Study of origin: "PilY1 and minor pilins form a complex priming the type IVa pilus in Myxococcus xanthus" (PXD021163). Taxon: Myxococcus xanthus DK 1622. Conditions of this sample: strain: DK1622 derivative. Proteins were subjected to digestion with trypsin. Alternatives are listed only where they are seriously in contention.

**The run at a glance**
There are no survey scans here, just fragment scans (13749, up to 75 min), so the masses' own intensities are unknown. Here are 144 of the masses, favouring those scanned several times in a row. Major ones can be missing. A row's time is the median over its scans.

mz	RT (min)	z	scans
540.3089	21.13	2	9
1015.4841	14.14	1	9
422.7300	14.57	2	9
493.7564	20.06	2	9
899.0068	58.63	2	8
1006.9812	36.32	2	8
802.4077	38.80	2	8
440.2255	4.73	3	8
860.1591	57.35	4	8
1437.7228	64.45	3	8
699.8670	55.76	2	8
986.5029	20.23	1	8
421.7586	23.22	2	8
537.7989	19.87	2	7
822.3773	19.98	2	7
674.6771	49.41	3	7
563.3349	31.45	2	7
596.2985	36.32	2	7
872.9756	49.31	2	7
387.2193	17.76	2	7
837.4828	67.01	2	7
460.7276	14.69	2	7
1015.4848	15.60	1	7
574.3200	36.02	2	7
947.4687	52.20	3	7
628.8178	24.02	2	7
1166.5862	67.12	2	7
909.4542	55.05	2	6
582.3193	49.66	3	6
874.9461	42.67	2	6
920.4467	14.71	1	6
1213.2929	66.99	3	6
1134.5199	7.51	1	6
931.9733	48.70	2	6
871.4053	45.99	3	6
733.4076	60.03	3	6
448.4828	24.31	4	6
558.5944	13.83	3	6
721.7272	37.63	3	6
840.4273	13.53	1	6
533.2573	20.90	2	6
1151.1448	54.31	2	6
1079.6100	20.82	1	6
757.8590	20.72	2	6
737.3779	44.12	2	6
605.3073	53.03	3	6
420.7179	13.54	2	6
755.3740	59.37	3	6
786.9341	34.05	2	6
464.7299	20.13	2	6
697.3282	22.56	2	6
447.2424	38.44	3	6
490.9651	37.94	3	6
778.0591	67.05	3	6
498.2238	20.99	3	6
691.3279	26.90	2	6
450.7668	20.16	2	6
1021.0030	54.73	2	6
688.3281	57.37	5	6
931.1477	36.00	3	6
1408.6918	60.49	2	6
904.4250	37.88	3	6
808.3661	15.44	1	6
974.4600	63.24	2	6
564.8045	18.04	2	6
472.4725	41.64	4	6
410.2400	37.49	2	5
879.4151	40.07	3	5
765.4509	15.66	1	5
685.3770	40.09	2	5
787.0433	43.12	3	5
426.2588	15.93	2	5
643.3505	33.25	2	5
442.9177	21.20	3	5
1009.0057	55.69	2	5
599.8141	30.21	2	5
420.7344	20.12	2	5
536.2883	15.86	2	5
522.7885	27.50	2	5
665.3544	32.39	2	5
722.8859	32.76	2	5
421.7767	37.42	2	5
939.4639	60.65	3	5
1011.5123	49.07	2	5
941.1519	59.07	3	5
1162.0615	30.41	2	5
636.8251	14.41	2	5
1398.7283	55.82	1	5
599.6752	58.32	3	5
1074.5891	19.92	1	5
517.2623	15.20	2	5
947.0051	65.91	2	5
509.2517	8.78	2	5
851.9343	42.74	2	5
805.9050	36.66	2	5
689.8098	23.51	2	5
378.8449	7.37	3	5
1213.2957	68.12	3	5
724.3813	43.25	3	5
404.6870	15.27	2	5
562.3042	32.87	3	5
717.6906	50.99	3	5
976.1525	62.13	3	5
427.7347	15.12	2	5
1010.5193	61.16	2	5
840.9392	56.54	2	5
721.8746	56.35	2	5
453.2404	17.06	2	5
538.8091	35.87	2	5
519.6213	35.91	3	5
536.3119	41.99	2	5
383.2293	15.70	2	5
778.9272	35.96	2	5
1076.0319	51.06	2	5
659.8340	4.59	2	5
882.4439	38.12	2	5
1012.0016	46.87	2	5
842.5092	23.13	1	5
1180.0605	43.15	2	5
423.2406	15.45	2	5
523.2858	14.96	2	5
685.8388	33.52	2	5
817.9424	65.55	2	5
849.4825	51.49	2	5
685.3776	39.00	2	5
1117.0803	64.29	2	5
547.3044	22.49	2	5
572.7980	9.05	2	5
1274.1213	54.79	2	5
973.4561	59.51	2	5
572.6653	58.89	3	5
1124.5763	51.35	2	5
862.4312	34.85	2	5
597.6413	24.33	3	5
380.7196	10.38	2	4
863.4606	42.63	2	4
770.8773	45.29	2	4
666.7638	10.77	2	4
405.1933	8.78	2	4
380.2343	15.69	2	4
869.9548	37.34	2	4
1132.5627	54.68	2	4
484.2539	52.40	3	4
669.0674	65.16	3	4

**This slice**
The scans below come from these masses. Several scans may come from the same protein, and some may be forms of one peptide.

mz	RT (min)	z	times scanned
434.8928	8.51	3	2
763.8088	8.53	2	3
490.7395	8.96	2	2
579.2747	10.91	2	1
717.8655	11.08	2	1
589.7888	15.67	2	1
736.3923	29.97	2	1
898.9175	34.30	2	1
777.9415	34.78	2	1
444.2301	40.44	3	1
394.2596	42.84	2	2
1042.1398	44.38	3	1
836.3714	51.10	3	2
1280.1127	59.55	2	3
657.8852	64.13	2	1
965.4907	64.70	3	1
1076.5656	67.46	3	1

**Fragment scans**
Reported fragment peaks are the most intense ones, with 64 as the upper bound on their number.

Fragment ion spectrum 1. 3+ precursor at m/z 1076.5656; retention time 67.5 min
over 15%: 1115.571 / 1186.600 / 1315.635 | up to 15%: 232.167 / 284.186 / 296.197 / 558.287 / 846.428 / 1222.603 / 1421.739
Leading candidate: AVSTMLASQLSSAGLSPVVLEAPTADAAETLAR, 0.60
Source protein: FG-GAP repeat protein (MXAN_5182, Q1D1Y8), if the peptide is right
Identified fragments: {"1115.57": "y11", "1186.60": "y12", "1315.64": "y13", "846.43": "y8", "296.20": "internal PVV", "558.29": "y11^2+"}

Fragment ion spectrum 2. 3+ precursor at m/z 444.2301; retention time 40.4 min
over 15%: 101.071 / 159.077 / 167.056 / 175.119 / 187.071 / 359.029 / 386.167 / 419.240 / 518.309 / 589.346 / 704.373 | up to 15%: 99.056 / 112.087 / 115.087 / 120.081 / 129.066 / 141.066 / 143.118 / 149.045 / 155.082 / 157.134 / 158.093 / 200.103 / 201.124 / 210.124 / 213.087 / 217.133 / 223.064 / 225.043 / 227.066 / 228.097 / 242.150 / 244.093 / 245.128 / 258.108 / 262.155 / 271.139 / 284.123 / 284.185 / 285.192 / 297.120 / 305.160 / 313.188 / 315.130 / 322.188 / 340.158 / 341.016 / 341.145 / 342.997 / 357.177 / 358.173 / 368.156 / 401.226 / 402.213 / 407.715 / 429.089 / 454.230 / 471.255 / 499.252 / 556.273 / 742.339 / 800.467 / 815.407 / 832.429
Leading candidate: DAAGAIQDAVPFR, 0.99
Source protein: Lipoprotein (MXAN_7199, Q1CWB1)
Identified fragments: {"419.24": "y3", "159.08": "a2", "187.07": "b2", "175.12": "y1", "386.17": "b5", "704.37": "y6", "589.35": "y5", "101.07": "imm. Q", "518.31": "y4", "315.13": "b4", "210.12": "y3^2+", "402.21": "y3-NH3", "244.09": "internal QD", "129.07": "internal AG", "200.10": "internal AAG", "499.25": "b6", "322.19": "y2", "832.43": "y7", "120.08": "imm. F", "217.13": "internal PF-CO", "358.17": "a5", "242.15": "internal IQ", "258.11": "b3", "357.18": "internal IQD", "245.13": "internal PF", "815.41": "y7-NH3", "297.12": "b4-H2O", "305.16": "y2-NH3", "158.09": "y1-NH3", "407.72": "y7-H2O^2+", "368.16": "b5-H2O", "401.23": "y3-H2O", "271.14": "internal AAGA", "313.19": "internal AIQ", "742.34": "b8", "112.09": "imm. R-NH3", "471.26": "a6"}

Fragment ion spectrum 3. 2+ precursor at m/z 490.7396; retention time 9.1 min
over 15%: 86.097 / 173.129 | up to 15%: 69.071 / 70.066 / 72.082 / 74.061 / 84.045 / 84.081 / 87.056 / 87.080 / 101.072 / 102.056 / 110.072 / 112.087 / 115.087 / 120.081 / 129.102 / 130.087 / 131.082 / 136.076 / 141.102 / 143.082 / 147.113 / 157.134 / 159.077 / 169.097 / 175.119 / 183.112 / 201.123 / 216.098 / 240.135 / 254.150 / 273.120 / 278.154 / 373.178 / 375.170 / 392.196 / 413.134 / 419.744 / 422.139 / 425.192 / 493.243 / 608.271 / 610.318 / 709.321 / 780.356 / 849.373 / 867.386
Leading candidate: ISATDTNMK, 0.99
Source protein: Lipoprotein (MXAN_7199, Q1CWB1)
Identified fragments: {"86.10": "imm. L/I", "173.13": "a2", "867.39": "y8", "780.36": "y7", "201.12": "b2", "129.10": "y1-H2O", "183.11": "b2-H2O", "493.24": "y4", "709.32": "y6", "84.08": "imm. K-NH3", "392.20": "y3", "131.08": "internal SA-CO", "849.37": "y8-H2O", "608.27": "y5", "147.11": "y1", "159.08": "internal SA", "254.15": "b3-H2O", "278.15": "y2", "375.17": "y3-NH3", "216.10": "internal TN", "74.06": "imm. T", "425.19": "y8-H2O^2+", "130.09": "y1-NH3", "87.06": "imm. N"}

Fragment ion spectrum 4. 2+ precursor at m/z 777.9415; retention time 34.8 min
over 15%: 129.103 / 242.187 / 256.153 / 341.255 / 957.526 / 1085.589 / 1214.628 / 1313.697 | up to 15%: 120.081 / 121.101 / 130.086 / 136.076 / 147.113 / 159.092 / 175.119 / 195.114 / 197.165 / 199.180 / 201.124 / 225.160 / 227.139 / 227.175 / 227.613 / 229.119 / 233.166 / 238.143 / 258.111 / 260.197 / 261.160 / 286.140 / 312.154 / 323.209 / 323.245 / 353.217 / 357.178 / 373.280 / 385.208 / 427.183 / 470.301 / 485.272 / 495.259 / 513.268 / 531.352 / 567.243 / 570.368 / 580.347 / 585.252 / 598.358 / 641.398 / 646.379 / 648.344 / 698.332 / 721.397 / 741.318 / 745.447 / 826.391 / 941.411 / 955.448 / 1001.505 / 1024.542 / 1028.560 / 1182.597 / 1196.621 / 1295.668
Leading candidate: LKVEGAPDVDSAILK, 0.99
Source protein: Lipoprotein (MXAN_7366, Q1CVV0)
Identified fragments: {"129.10": "y1-H2O", "957.53": "y9", "242.19": "b2", "1313.70": "y13", "1214.63": "y12", "1085.59": "y11", "341.26": "b3", "260.20": "y2", "531.35": "y5", "147.11": "y1", "598.36": "b6", "721.40": "y14^2+", "1182.60": "b12", "1028.56": "y10", "427.18": "internal PDVD", "130.09": "y1-NH3", "745.45": "y7", "323.25": "b3-H2O", "646.38": "y6", "357.18": "internal VEGA", "1196.62": "y12-H2O", "286.14": "internal VEG", "585.25": "internal PDVDSA", "199.18": "internal IL-CO", "373.28": "y3", "1024.54": "b10", "312.15": "internal PDV", "227.18": "internal IL", "229.12": "internal VE", "201.12": "internal VE-CO", "225.16": "b2-NH3", "470.30": "b4", "580.35": "b6-H2O", "648.34": "b13^2+", "258.11": "internal EGA"}

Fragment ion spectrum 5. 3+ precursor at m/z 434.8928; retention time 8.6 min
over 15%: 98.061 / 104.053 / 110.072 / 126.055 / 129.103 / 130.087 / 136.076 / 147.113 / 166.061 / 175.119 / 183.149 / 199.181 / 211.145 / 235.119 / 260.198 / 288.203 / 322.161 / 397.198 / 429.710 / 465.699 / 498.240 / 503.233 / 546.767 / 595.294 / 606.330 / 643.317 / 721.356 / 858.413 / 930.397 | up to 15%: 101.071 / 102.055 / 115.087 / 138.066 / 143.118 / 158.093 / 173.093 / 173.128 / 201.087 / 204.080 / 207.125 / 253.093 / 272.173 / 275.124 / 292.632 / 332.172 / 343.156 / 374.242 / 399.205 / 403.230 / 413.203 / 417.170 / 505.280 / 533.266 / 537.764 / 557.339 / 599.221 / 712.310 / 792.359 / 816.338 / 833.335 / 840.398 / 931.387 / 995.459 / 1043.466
Leading candidate: IPPHHDTMNLK, 0.99
Source protein: Beta-hydroxylase, aspartyl/asparaginyl family (MXAN_4419, Q1D433)
Identified fragments: {"235.12": "internal PH", "110.07": "imm. H", "129.10": "y1-H2O", "498.24": "y8^2+", "546.77": "y9^2+", "858.41": "y7", "147.11": "y1", "397.20": "y10^3+", "130.09": "y1-NH3", "595.29": "y10^2+", "183.15": "a2", "721.36": "y6", "429.71": "y7^2+", "606.33": "y5", "104.05": "imm. M", "260.20": "y2", "211.15": "b2", "207.13": "internal PH-CO", "275.12": "internal HH", "537.76": "y9-H2O^2+", "253.09": "internal HD", "374.24": "y3", "840.40": "y7-H2O", "1043.47": "b9", "505.28": "y4", "332.17": "internal PPH"}

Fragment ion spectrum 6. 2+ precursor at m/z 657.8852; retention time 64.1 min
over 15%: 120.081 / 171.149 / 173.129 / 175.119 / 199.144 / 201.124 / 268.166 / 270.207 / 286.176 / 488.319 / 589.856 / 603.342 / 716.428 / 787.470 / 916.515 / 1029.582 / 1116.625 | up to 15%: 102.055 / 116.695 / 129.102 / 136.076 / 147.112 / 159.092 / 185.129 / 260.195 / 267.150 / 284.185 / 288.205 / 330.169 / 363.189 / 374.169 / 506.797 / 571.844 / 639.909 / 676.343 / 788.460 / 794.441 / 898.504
Leading candidate: VVSLEALDSLLR, 0.99
Source protein: Lipoprotein (MXAN_7366, Q1CVV0)
Identified fragments: {"171.15": "a2", "1116.63": "y10", "199.14": "b2", "916.52": "y8", "787.47": "y7", "175.12": "y1", "173.13": "internal SL-CO", "603.34": "y5", "488.32": "y4", "286.18": "b3", "268.17": "b3-H2O", "716.43": "y6", "1029.58": "y9", "201.12": "internal SL", "185.13": "internal AL", "330.17": "internal SLE", "898.50": "y8-H2O", "288.21": "y2", "102.06": "imm. E"}

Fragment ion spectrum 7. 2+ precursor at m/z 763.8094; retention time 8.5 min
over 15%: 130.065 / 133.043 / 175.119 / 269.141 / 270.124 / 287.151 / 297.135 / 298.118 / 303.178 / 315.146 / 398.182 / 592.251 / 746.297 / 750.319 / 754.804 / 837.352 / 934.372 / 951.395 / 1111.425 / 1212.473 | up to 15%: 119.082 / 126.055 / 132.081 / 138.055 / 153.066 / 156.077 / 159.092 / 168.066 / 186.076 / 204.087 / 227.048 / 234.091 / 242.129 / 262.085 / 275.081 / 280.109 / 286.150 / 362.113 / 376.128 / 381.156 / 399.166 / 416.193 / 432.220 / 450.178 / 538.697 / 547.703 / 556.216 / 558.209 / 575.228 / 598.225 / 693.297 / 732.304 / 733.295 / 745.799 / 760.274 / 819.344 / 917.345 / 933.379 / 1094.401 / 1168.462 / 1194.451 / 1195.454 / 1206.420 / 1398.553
Leading candidate: QWTC(+57.02)NSGTC(+57.02)EQR, 0.99
Source protein: Lipoprotein (MXAN_7199, Q1CWB1)
Identified fragments: {"754.80": "p-H2O^2+", "1212.47": "y10", "287.15": "a2", "837.35": "y7", "951.40": "y8", "1111.43": "y9", "750.32": "y6", "303.18": "y2", "175.12": "y1", "297.14": "b2-H2O", "298.12": "b2-NH3", "592.25": "y4", "315.15": "b2", "133.04": "imm. C(cam)", "398.18": "b3-H2O", "934.37": "y8-NH3", "399.17": "b3-NH3", "693.30": "y5", "432.22": "y3", "159.09": "imm. W", "262.09": "internal TC(+57.02)", "1094.40": "y9-NH3", "416.19": "b3", "275.08": "internal C(+57.02)N", "1195.45": "y10-NH3", "376.13": "internal TC(+57.02)N", "819.34": "y7-H2O", "547.70": "y9-NH3^2+", "760.27": "b6-NH3", "1206.42": "b10-H2O", "1398.55": "y11", "286.15": "y2-NH3", "598.23": "y10-NH3^2+", "933.38": "y8-H2O", "362.11": "internal C(+57.02)NS", "732.30": "y6-H2O", "575.23": "y4-NH3", "558.21": "b4-H2O", "234.09": "internal TC(+57.02)-CO", "733.30": "y6-NH3", "556.22": "y9^2+"}

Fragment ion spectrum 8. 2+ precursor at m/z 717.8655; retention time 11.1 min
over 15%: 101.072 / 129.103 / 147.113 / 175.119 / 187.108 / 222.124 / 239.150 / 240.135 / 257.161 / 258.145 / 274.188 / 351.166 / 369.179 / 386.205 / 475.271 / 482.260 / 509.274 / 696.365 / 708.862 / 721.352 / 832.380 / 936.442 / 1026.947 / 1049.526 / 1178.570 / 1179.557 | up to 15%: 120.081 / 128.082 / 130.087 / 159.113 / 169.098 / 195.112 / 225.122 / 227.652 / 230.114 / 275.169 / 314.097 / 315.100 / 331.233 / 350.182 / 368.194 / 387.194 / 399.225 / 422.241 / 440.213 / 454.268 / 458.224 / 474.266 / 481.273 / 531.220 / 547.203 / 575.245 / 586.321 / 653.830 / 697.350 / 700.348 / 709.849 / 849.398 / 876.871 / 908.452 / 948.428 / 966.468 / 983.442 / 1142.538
Leading candidate: QKELSQPDSFQK, 0.99
Source protein: Uncharacterized protein (MXAN_3767, Q1D5X4)
Identified fragments: {"721.35": "y6", "129.10": "y1-H2O", "240.14": "b2-NH3", "239.15": "b2-H2O", "708.86": "p-H2O^2+", "936.44": "y8", "1178.57": "y10", "509.27": "y4", "1049.53": "y9", "369.18": "b3-NH3", "257.16": "b2", "147.11": "y1", "386.21": "b3", "258.15": "y2-NH3", "832.38": "y7-NH3", "482.26": "b4-NH3", "696.37": "b6-H2O", "101.07": "a1", "130.09": "y1-NH3", "275.17": "y2", "120.08": "imm. F", "575.25": "internal PDSFQ", "653.83": "y11^2+", "697.35": "b6-NH3", "368.19": "b3-H2O", "849.40": "y7", "908.45": "b8-H2O", "422.24": "y3", "586.32": "b5", "1142.54": "b10-H2O", "481.27": "b4-H2O", "458.22": "internal ELSQ"}

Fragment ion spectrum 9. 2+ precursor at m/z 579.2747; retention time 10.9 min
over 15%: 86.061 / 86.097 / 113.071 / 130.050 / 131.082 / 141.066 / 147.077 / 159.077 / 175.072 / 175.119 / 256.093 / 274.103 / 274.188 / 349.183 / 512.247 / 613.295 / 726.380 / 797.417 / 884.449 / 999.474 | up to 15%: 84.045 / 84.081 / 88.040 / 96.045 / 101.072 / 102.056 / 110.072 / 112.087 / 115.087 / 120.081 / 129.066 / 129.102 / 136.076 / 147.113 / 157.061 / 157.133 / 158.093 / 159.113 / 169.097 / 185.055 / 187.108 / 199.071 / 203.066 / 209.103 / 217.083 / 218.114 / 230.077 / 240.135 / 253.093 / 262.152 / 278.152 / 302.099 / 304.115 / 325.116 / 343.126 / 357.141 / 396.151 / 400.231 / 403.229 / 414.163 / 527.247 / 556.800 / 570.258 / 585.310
Leading candidate: GTDSAITYSSR, 0.99
Source protein: Lipoprotein (MXAN_7199, Q1CWB1)
Identified fragments: {"613.30": "y5", "726.38": "y6", "131.08": "a2", "797.42": "y7", "159.08": "b2", "999.47": "y9", "512.25": "y4", "175.12": "y1", "256.09": "b3-H2O", "86.10": "imm. L/I", "147.08": "internal SS-CO", "141.07": "b2-H2O", "274.10": "b3", "349.18": "y3", "175.07": "internal SS", "884.45": "y8", "414.16": "b5-H2O", "136.08": "imm. Y", "203.07": "internal DS", "157.06": "internal SS-H2O", "185.06": "internal DS-H2O", "158.09": "y1-NH3", "343.13": "b4-H2O", "527.25": "b6-H2O", "262.15": "y2", "304.12": "internal TDS", "88.04": "imm. D", "112.09": "imm. R-NH3", "199.07": "internal TD-H2O", "217.08": "internal TD"}

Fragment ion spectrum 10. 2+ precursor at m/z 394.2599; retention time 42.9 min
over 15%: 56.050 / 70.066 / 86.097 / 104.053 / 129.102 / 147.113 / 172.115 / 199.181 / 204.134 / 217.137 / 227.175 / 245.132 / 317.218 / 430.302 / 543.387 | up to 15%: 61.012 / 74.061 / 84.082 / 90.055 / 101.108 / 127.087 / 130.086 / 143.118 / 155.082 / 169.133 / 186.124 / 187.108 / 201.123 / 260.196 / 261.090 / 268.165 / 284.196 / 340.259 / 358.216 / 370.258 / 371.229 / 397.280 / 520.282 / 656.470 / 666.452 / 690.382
Leading candidate: MLILLGK, 0.99
Source protein: Uncharacterized protein (MXAN_3767, Q1D5X4)
Identified fragments: {"217.14": "a2", "104.05": "imm. M", "86.10": "imm. L/I", "204.13": "y2", "317.22": "y3", "543.39": "y5", "227.18": "internal LI", "430.30": "y4", "245.13": "b2", "129.10": "y1-H2O", "147.11": "y1", "199.18": "internal LI-CO", "656.47": "y6", "84.08": "imm. K-NH3", "340.26": "internal LIL", "130.09": "y1-NH3", "186.12": "y2-H2O", "358.22": "b3", "397.28": "internal ILLG", "284.20": "internal LLG", "187.11": "y2-NH3", "101.11": "imm. K"}

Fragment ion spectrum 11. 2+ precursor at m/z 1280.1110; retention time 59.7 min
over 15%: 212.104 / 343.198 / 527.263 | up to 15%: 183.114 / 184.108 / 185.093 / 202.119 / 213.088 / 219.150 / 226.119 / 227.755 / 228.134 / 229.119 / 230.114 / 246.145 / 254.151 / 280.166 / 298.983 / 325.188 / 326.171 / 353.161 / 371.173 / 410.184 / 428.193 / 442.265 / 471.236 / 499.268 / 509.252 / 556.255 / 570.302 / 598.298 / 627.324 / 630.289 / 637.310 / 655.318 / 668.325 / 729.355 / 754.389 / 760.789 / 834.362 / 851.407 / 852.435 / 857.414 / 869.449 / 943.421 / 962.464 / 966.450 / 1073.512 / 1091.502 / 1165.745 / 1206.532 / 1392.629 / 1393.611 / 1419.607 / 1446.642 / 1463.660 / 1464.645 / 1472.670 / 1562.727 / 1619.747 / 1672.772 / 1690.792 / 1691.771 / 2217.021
Leading candidate: ISATDTNMKEDWAVGAPSWGVPNL, 0.99
Source protein: Lipoprotein (MXAN_7199, Q1CWB1)
Identified fragments: {"343.20": "y3", "212.10": "internal PN", "527.26": "internal PSWGV", "326.17": "y3-NH3", "428.19": "internal PSWG", "869.45": "y8", "1690.79": "b16", "246.15": "y2", "1562.73": "b14", "1206.53": "b11", "229.12": "y2-NH3", "184.11": "internal PN-CO", "2217.02": "b21", "1463.66": "b13", "1091.50": "b10", "1392.63": "b12", "1619.75": "b15", "834.36": "b8", "442.27": "y4", "353.16": "internal PSW-H2O", "754.39": "y7-H2O", "228.13": "y2-H2O", "371.17": "internal PSW", "1672.77": "b16-H2O", "226.12": "internal GAP", "254.15": "b3-H2O", "1446.64": "b13-NH3", "325.19": "y3-H2O", "1073.51": "b10-H2O", "962.46": "b9", "185.09": "internal PS", "852.44": "y8-NH3", "183.11": "b2-H2O"}

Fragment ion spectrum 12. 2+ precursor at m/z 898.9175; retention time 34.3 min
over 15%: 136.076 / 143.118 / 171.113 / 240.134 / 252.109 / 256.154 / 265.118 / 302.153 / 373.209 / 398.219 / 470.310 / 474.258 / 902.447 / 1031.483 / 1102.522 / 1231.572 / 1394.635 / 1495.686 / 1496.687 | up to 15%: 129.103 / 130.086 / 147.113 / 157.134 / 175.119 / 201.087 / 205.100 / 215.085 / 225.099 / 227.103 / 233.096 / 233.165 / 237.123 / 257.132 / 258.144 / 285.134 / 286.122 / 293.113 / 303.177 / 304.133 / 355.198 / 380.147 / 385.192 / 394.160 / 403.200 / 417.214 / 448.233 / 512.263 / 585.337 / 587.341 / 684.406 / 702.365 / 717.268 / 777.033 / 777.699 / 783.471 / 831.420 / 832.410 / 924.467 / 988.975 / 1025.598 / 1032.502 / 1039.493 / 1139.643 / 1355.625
Leading candidate: VAMTYEAEAEDLTPEK, 0.99
Source protein: ATPase, AAA family (MXAN_5666, Q1D0L9)
Identified fragments: {"373.21": "y3", "171.11": "b2", "1102.52": "y10", "1231.57": "y11", "1394.64": "y12", "474.26": "y4", "1031.48": "y9", "902.45": "y8", "136.08": "imm. Y", "302.15": "b3", "265.12": "internal TY", "1496.69": "y13 isotope", "1495.69": "y13", "143.12": "a2", "237.12": "internal TY-CO", "147.11": "y1", "385.19": "b4-H2O", "129.10": "y1-H2O", "258.14": "y2-H2O", "233.10": "internal MT", "227.10": "internal PE", "403.20": "b4", "304.13": "internal AMT", "587.34": "y5", "293.11": "internal YE", "702.37": "y6", "130.09": "y1-NH3", "394.16": "internal TYE", "215.09": "internal MT-H2O", "205.10": "internal MT-CO", "286.12": "internal AMT-H2O", "355.20": "y3-H2O", "201.09": "internal EA"}

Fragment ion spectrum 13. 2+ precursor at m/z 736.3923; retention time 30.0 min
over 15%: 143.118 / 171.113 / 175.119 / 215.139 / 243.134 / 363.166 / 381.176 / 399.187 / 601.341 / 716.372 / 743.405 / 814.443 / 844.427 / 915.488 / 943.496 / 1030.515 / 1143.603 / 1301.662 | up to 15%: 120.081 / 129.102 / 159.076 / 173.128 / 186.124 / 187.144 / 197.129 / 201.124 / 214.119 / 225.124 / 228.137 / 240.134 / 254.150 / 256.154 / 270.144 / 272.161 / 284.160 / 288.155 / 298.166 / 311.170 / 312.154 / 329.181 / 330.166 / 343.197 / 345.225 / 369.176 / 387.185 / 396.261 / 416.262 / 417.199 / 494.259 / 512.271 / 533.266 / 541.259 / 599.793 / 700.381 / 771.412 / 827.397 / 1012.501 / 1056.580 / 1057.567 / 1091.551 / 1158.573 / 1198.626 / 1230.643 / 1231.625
Leading candidate: AVGTLDTAPLGATER, 0.99
Source protein: FG-GAP repeat protein (MXAN_5182, Q1D1Y8)
Identified fragments: {"743.41": "y7", "1030.52": "y10", "143.12": "a2", "1143.60": "y11", "915.49": "y9", "215.14": "internal TL", "814.44": "y8", "171.11": "b2", "175.12": "y1", "1301.66": "y13", "228.14": "b3", "329.18": "b4", "311.17": "b4-H2O", "312.15": "internal TLD-H2O", "270.14": "internal TAP", "159.08": "internal GT", "197.13": "internal TL-H2O", "254.15": "internal GTL-H2O", "533.27": "y5", "330.17": "internal TLD", "387.19": "internal GTLD", "272.16": "internal GTL", "343.20": "internal LGAT", "1012.50": "y10-H2O", "187.14": "internal TL-CO"}

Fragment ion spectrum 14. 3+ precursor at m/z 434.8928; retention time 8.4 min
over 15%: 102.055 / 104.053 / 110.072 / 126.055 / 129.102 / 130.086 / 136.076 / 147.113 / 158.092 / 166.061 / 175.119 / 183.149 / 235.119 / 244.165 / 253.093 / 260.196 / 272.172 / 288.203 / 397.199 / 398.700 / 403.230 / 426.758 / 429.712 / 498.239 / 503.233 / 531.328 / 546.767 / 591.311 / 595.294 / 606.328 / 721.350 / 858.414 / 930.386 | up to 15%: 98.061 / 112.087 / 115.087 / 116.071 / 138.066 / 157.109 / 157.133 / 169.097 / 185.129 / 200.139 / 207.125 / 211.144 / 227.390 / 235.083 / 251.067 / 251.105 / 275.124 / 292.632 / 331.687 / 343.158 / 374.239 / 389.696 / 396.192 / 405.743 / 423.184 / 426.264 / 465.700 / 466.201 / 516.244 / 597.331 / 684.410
Same precursor as scan 5 and at about the same time. Shared peaks include scan 5's y5, y6, y7, y7^2+, y8^2+, y9^2+, y10^2+ and y10^3+.
Leading candidate: IPPHHDTMNLK, 0.99
Source protein: Beta-hydroxylase, aspartyl/asparaginyl family (MXAN_4419, Q1D433)
Identified fragments: {"110.07": "imm. H", "129.10": "y1-H2O", "858.41": "y7", "147.11": "y1", "546.77": "y9^2+", "498.24": "y8^2+", "104.05": "imm. M", "130.09": "y1-NH3", "429.71": "y7^2+", "595.29": "y10^2+", "397.20": "y10^3+", "183.15": "a2", "721.35": "y6", "606.33": "y5", "260.20": "y2", "211.14": "b2", "374.24": "y3"}

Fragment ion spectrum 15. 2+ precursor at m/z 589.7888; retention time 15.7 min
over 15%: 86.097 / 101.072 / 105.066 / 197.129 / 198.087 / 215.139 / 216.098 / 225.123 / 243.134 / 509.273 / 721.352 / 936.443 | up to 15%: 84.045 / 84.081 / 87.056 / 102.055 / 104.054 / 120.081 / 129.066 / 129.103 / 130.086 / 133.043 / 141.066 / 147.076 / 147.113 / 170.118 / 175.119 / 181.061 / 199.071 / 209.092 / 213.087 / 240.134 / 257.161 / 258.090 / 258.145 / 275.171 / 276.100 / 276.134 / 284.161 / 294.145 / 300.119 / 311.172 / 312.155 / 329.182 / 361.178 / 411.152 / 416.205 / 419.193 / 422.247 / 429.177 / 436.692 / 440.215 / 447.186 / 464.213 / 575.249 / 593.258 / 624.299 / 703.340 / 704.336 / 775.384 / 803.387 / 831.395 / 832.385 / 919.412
Relative to scan 8, the neutral mass is about 256.15 Da lighter. The peaks in common include that scan's y1, y2, y4, y6 and y8.
Leading candidate: ELSQPDSFQK, 0.99
Source protein: Uncharacterized protein (MXAN_3767, Q1D5X4)
Identified fragments: {"721.35": "y6", "215.14": "a2", "216.10": "internal SQ", "936.44": "y8", "225.12": "b2-H2O", "243.13": "b2", "101.07": "imm. Q", "86.10": "imm. L/I", "509.27": "y4", "198.09": "internal SQ-H2O", "311.17": "internal LSQ-H2O", "84.05": "imm. E-H2O", "329.18": "internal LSQ", "312.16": "b3-H2O", "832.39": "y7-NH3", "147.11": "y1", "275.17": "y2", "258.15": "y2-NH3", "575.25": "internal PDSFQ", "129.10": "y1-H2O", "300.12": "internal PDS", "361.18": "y6^2+", "130.09": "y1-NH3", "102.06": "a1", "257.16": "y2-H2O", "416.21": "y7-H2O^2+", "624.30": "y5", "120.08": "imm. F", "84.08": "imm. K-NH3", "703.34": "y6-H2O", "213.09": "internal PD", "276.13": "internal FQ", "447.19": "internal PDSF", "831.40": "y7-H2O", "919.41": "y8-NH3", "440.22": "b4-H2O"}

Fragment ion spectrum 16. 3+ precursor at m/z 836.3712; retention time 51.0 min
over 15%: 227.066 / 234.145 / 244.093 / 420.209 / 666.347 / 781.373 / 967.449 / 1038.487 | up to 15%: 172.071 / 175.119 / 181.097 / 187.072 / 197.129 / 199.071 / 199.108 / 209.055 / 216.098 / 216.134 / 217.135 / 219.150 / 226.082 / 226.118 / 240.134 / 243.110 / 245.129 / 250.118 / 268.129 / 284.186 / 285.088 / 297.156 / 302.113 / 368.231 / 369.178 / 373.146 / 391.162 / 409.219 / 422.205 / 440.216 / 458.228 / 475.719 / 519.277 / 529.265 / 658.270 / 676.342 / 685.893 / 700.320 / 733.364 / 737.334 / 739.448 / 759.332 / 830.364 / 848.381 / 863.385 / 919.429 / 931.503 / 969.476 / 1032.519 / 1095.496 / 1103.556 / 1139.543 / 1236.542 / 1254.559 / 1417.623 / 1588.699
Leading candidate: DQFPTSTAAGNYDTAWDFVGESK, 0.99
Source protein: Lipoprotein (MXAN_7199, Q1CWB1)
Identified fragments: {"244.09": "b2", "420.21": "y4", "967.45": "y8", "781.37": "y7", "234.15": "y2", "227.07": "b2-NH3", "666.35": "y6", "1038.49": "y9", "391.16": "b3", "1254.56": "y11", "519.28": "y5", "1139.54": "y10", "226.08": "b2-H2O", "458.23": "internal PTSTA", "199.11": "internal PT", "529.27": "internal PTSTAA", "216.10": "a2", "1588.70": "y14", "181.10": "internal PT-H2O", "1417.62": "y12", "245.13": "internal FP", "216.13": "y2-H2O", "302.11": "internal WD", "1236.54": "y11-H2O", "187.07": "internal GE", "217.14": "internal FP-CO", "700.32": "y12-H2O^2+", "172.07": "internal GN", "848.38": "b8", "475.72": "y8-NH3^2+", "243.11": "internal AGN", "919.43": "b9", "373.15": "b3-H2O", "830.36": "y15^2+", "759.33": "b7-H2O"}

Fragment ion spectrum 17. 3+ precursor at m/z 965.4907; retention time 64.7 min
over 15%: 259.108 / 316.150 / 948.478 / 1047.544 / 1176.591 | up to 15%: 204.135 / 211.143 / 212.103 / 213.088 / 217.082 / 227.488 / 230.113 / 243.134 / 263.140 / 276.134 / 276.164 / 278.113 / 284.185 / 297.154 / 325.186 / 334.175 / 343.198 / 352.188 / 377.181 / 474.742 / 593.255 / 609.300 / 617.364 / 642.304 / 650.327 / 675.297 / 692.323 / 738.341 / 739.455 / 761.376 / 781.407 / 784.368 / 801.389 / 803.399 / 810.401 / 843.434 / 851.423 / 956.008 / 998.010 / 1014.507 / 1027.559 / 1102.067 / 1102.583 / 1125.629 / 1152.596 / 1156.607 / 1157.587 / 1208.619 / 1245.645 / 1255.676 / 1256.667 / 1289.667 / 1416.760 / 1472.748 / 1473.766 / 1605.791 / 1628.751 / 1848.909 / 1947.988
Leading candidate: TDVYNVPIHGPPSDLIEVPLESFAER, 0.90
Source protein: peptidoglycan lytic exotransglycosylase (MXAN_7308, Q1CW02)
Identified fragments: {"948.48": "y8", "1176.59": "y10", "1047.54": "y9", "316.15": "b3", "217.08": "b2", "474.74": "y8^2+", "738.34": "y6", "609.30": "y5", "263.14": "internal VY", "1102.07": "y20^2+", "851.42": "y7", "1289.67": "y11", "692.32": "b6", "675.30": "b6-NH3", "278.11": "internal YN", "1605.79": "b15", "211.14": "internal PI", "803.40": "b15^2+", "1208.62": "y22^2+", "593.26": "b5", "243.13": "internal IE", "377.18": "internal VYN"}

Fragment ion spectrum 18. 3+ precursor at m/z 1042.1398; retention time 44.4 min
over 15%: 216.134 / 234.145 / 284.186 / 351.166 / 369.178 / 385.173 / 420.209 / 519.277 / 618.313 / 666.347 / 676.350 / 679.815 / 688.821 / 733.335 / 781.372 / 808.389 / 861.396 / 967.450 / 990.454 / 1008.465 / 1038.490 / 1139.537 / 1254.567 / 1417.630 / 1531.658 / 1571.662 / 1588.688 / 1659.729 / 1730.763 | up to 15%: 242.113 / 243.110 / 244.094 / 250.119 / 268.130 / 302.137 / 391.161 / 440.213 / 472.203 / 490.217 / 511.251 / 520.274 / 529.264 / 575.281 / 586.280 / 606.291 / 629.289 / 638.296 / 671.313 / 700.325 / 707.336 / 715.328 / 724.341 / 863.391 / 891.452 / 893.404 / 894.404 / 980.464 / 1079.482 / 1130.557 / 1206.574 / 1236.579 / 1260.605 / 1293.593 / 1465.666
Relative to scan 16, the neutral mass is about 617.31 Da heavier. Shared peaks include scan 16's y6, y7, y8, y9, y10, y11, y12 and y14. Moved by the same mass: scan 16's b2 to 861.40 (b8 here), b3 to 1008.47 (b9 here), b8 to 1465.67 (b14 here).
Leading candidate: AETTSKDQFPTSTAAGNYDTAWDFVGESK, 0.99
Source protein: Lipoprotein (MXAN_7199, Q1CWB1)
Identified fragments: {"420.21": "y4", "1008.47": "b9", "967.45": "y8", "1254.57": "y11", "1588.69": "y14", "781.37": "y7", "666.35": "y6", "234.15": "y2", "1139.54": "y10", "1038.49": "y9", "1417.63": "y12", "1659.73": "y15", "519.28": "y5", "861.40": "b8", "1531.66": "y13", "990.45": "b9-H2O", "216.13": "y2-H2O", "733.34": "b7", "1730.76": "y16", "688.82": "b13-H2O^2+", "618.31": "b6", "1571.66": "y14-NH3", "385.17": "b4-H2O", "529.26": "internal PTSTAA", "1206.57": "b11", "715.33": "b7-H2O", "980.46": "a9", "490.22": "b5", "1465.67": "b14", "244.09": "internal DQ", "1079.48": "b21^2+", "302.14": "b3", "724.34": "b14-H2O^2+", "243.11": "internal AGN", "472.20": "b5-H2O", "638.30": "b12-H2O^2+", "391.16": "internal DQF", "1293.59": "b12"}

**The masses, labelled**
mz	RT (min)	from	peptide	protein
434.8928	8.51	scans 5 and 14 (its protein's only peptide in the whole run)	IPPHHDTMNLK	Beta-hydroxylase, aspartyl/asparaginyl family (Q1D433) (rests on one peptide)
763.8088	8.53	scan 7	QWTC(+57.02)NSGTC(+57.02)EQR	Lipoprotein (Q1CWB1)
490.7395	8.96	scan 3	ISATDTNMK	Lipoprotein (Q1CWB1)
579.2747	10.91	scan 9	GTDSAITYSSR	Lipoprotein (Q1CWB1)
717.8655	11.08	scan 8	QKELSQPDSFQK	Uncharacterized protein (Q1D5X4)
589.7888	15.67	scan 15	ELSQPDSFQK	Uncharacterized protein (Q1D5X4)
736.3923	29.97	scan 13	AVGTLDTAPLGATER	FG-GAP repeat protein (Q1D1Y8)
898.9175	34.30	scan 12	VAMTYEAEAEDLTPEK	ATPase, AAA family (Q1D0L9)
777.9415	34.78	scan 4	LKVEGAPDVDSAILK	Lipoprotein (Q1CVV0)
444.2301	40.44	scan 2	DAAGAIQDAVPFR	Lipoprotein (Q1CWB1)
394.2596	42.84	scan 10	MLILLGK	Uncharacterized protein (Q1D5X4)
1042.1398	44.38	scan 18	AETTSKDQFPTSTAAGNYDTAWDFVGESK	Lipoprotein (Q1CWB1)
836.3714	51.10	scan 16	DQFPTSTAAGNYDTAWDFVGESK	Lipoprotein (Q1CWB1)
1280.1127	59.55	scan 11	ISATDTNMKEDWAVGAPSWGVPNL	Lipoprotein (Q1CWB1)
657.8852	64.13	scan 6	VVSLEALDSLLR	Lipoprotein (Q1CVV0)
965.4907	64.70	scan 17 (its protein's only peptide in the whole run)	TDVYNVPIHGPPSDLIEVPLESFAER	peptidoglycan lytic exotransglycosylase (Q1CW02) (rests on one peptide)
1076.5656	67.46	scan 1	AVSTMLASQLSSAGLSPVVLEAPTADAAETLAR (uncertain)	FG-GAP repeat protein (Q1D1Y8), if the peptide is right

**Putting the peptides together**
- Scans 2, 3, 7, 9, 11, 16 and 18: 7 peptides of Lipoprotein (MXAN_7199, Q1CWB1). These scans cover residues 44-55, 505-544, 550-562 and 626-649 of its 649 residues.
- Scans 4 and 6: 2 peptides of Lipoprotein (MXAN_7366, Q1CVV0). These scans cover residues 191-205 and 279-290 of its 626 residues.
- Scans 8, 10 and 15: 3 peptides of Uncharacterized protein (MXAN_3767, Q1D5X4). These scans cover residues 12-23 and 208-214 of its 267 residues.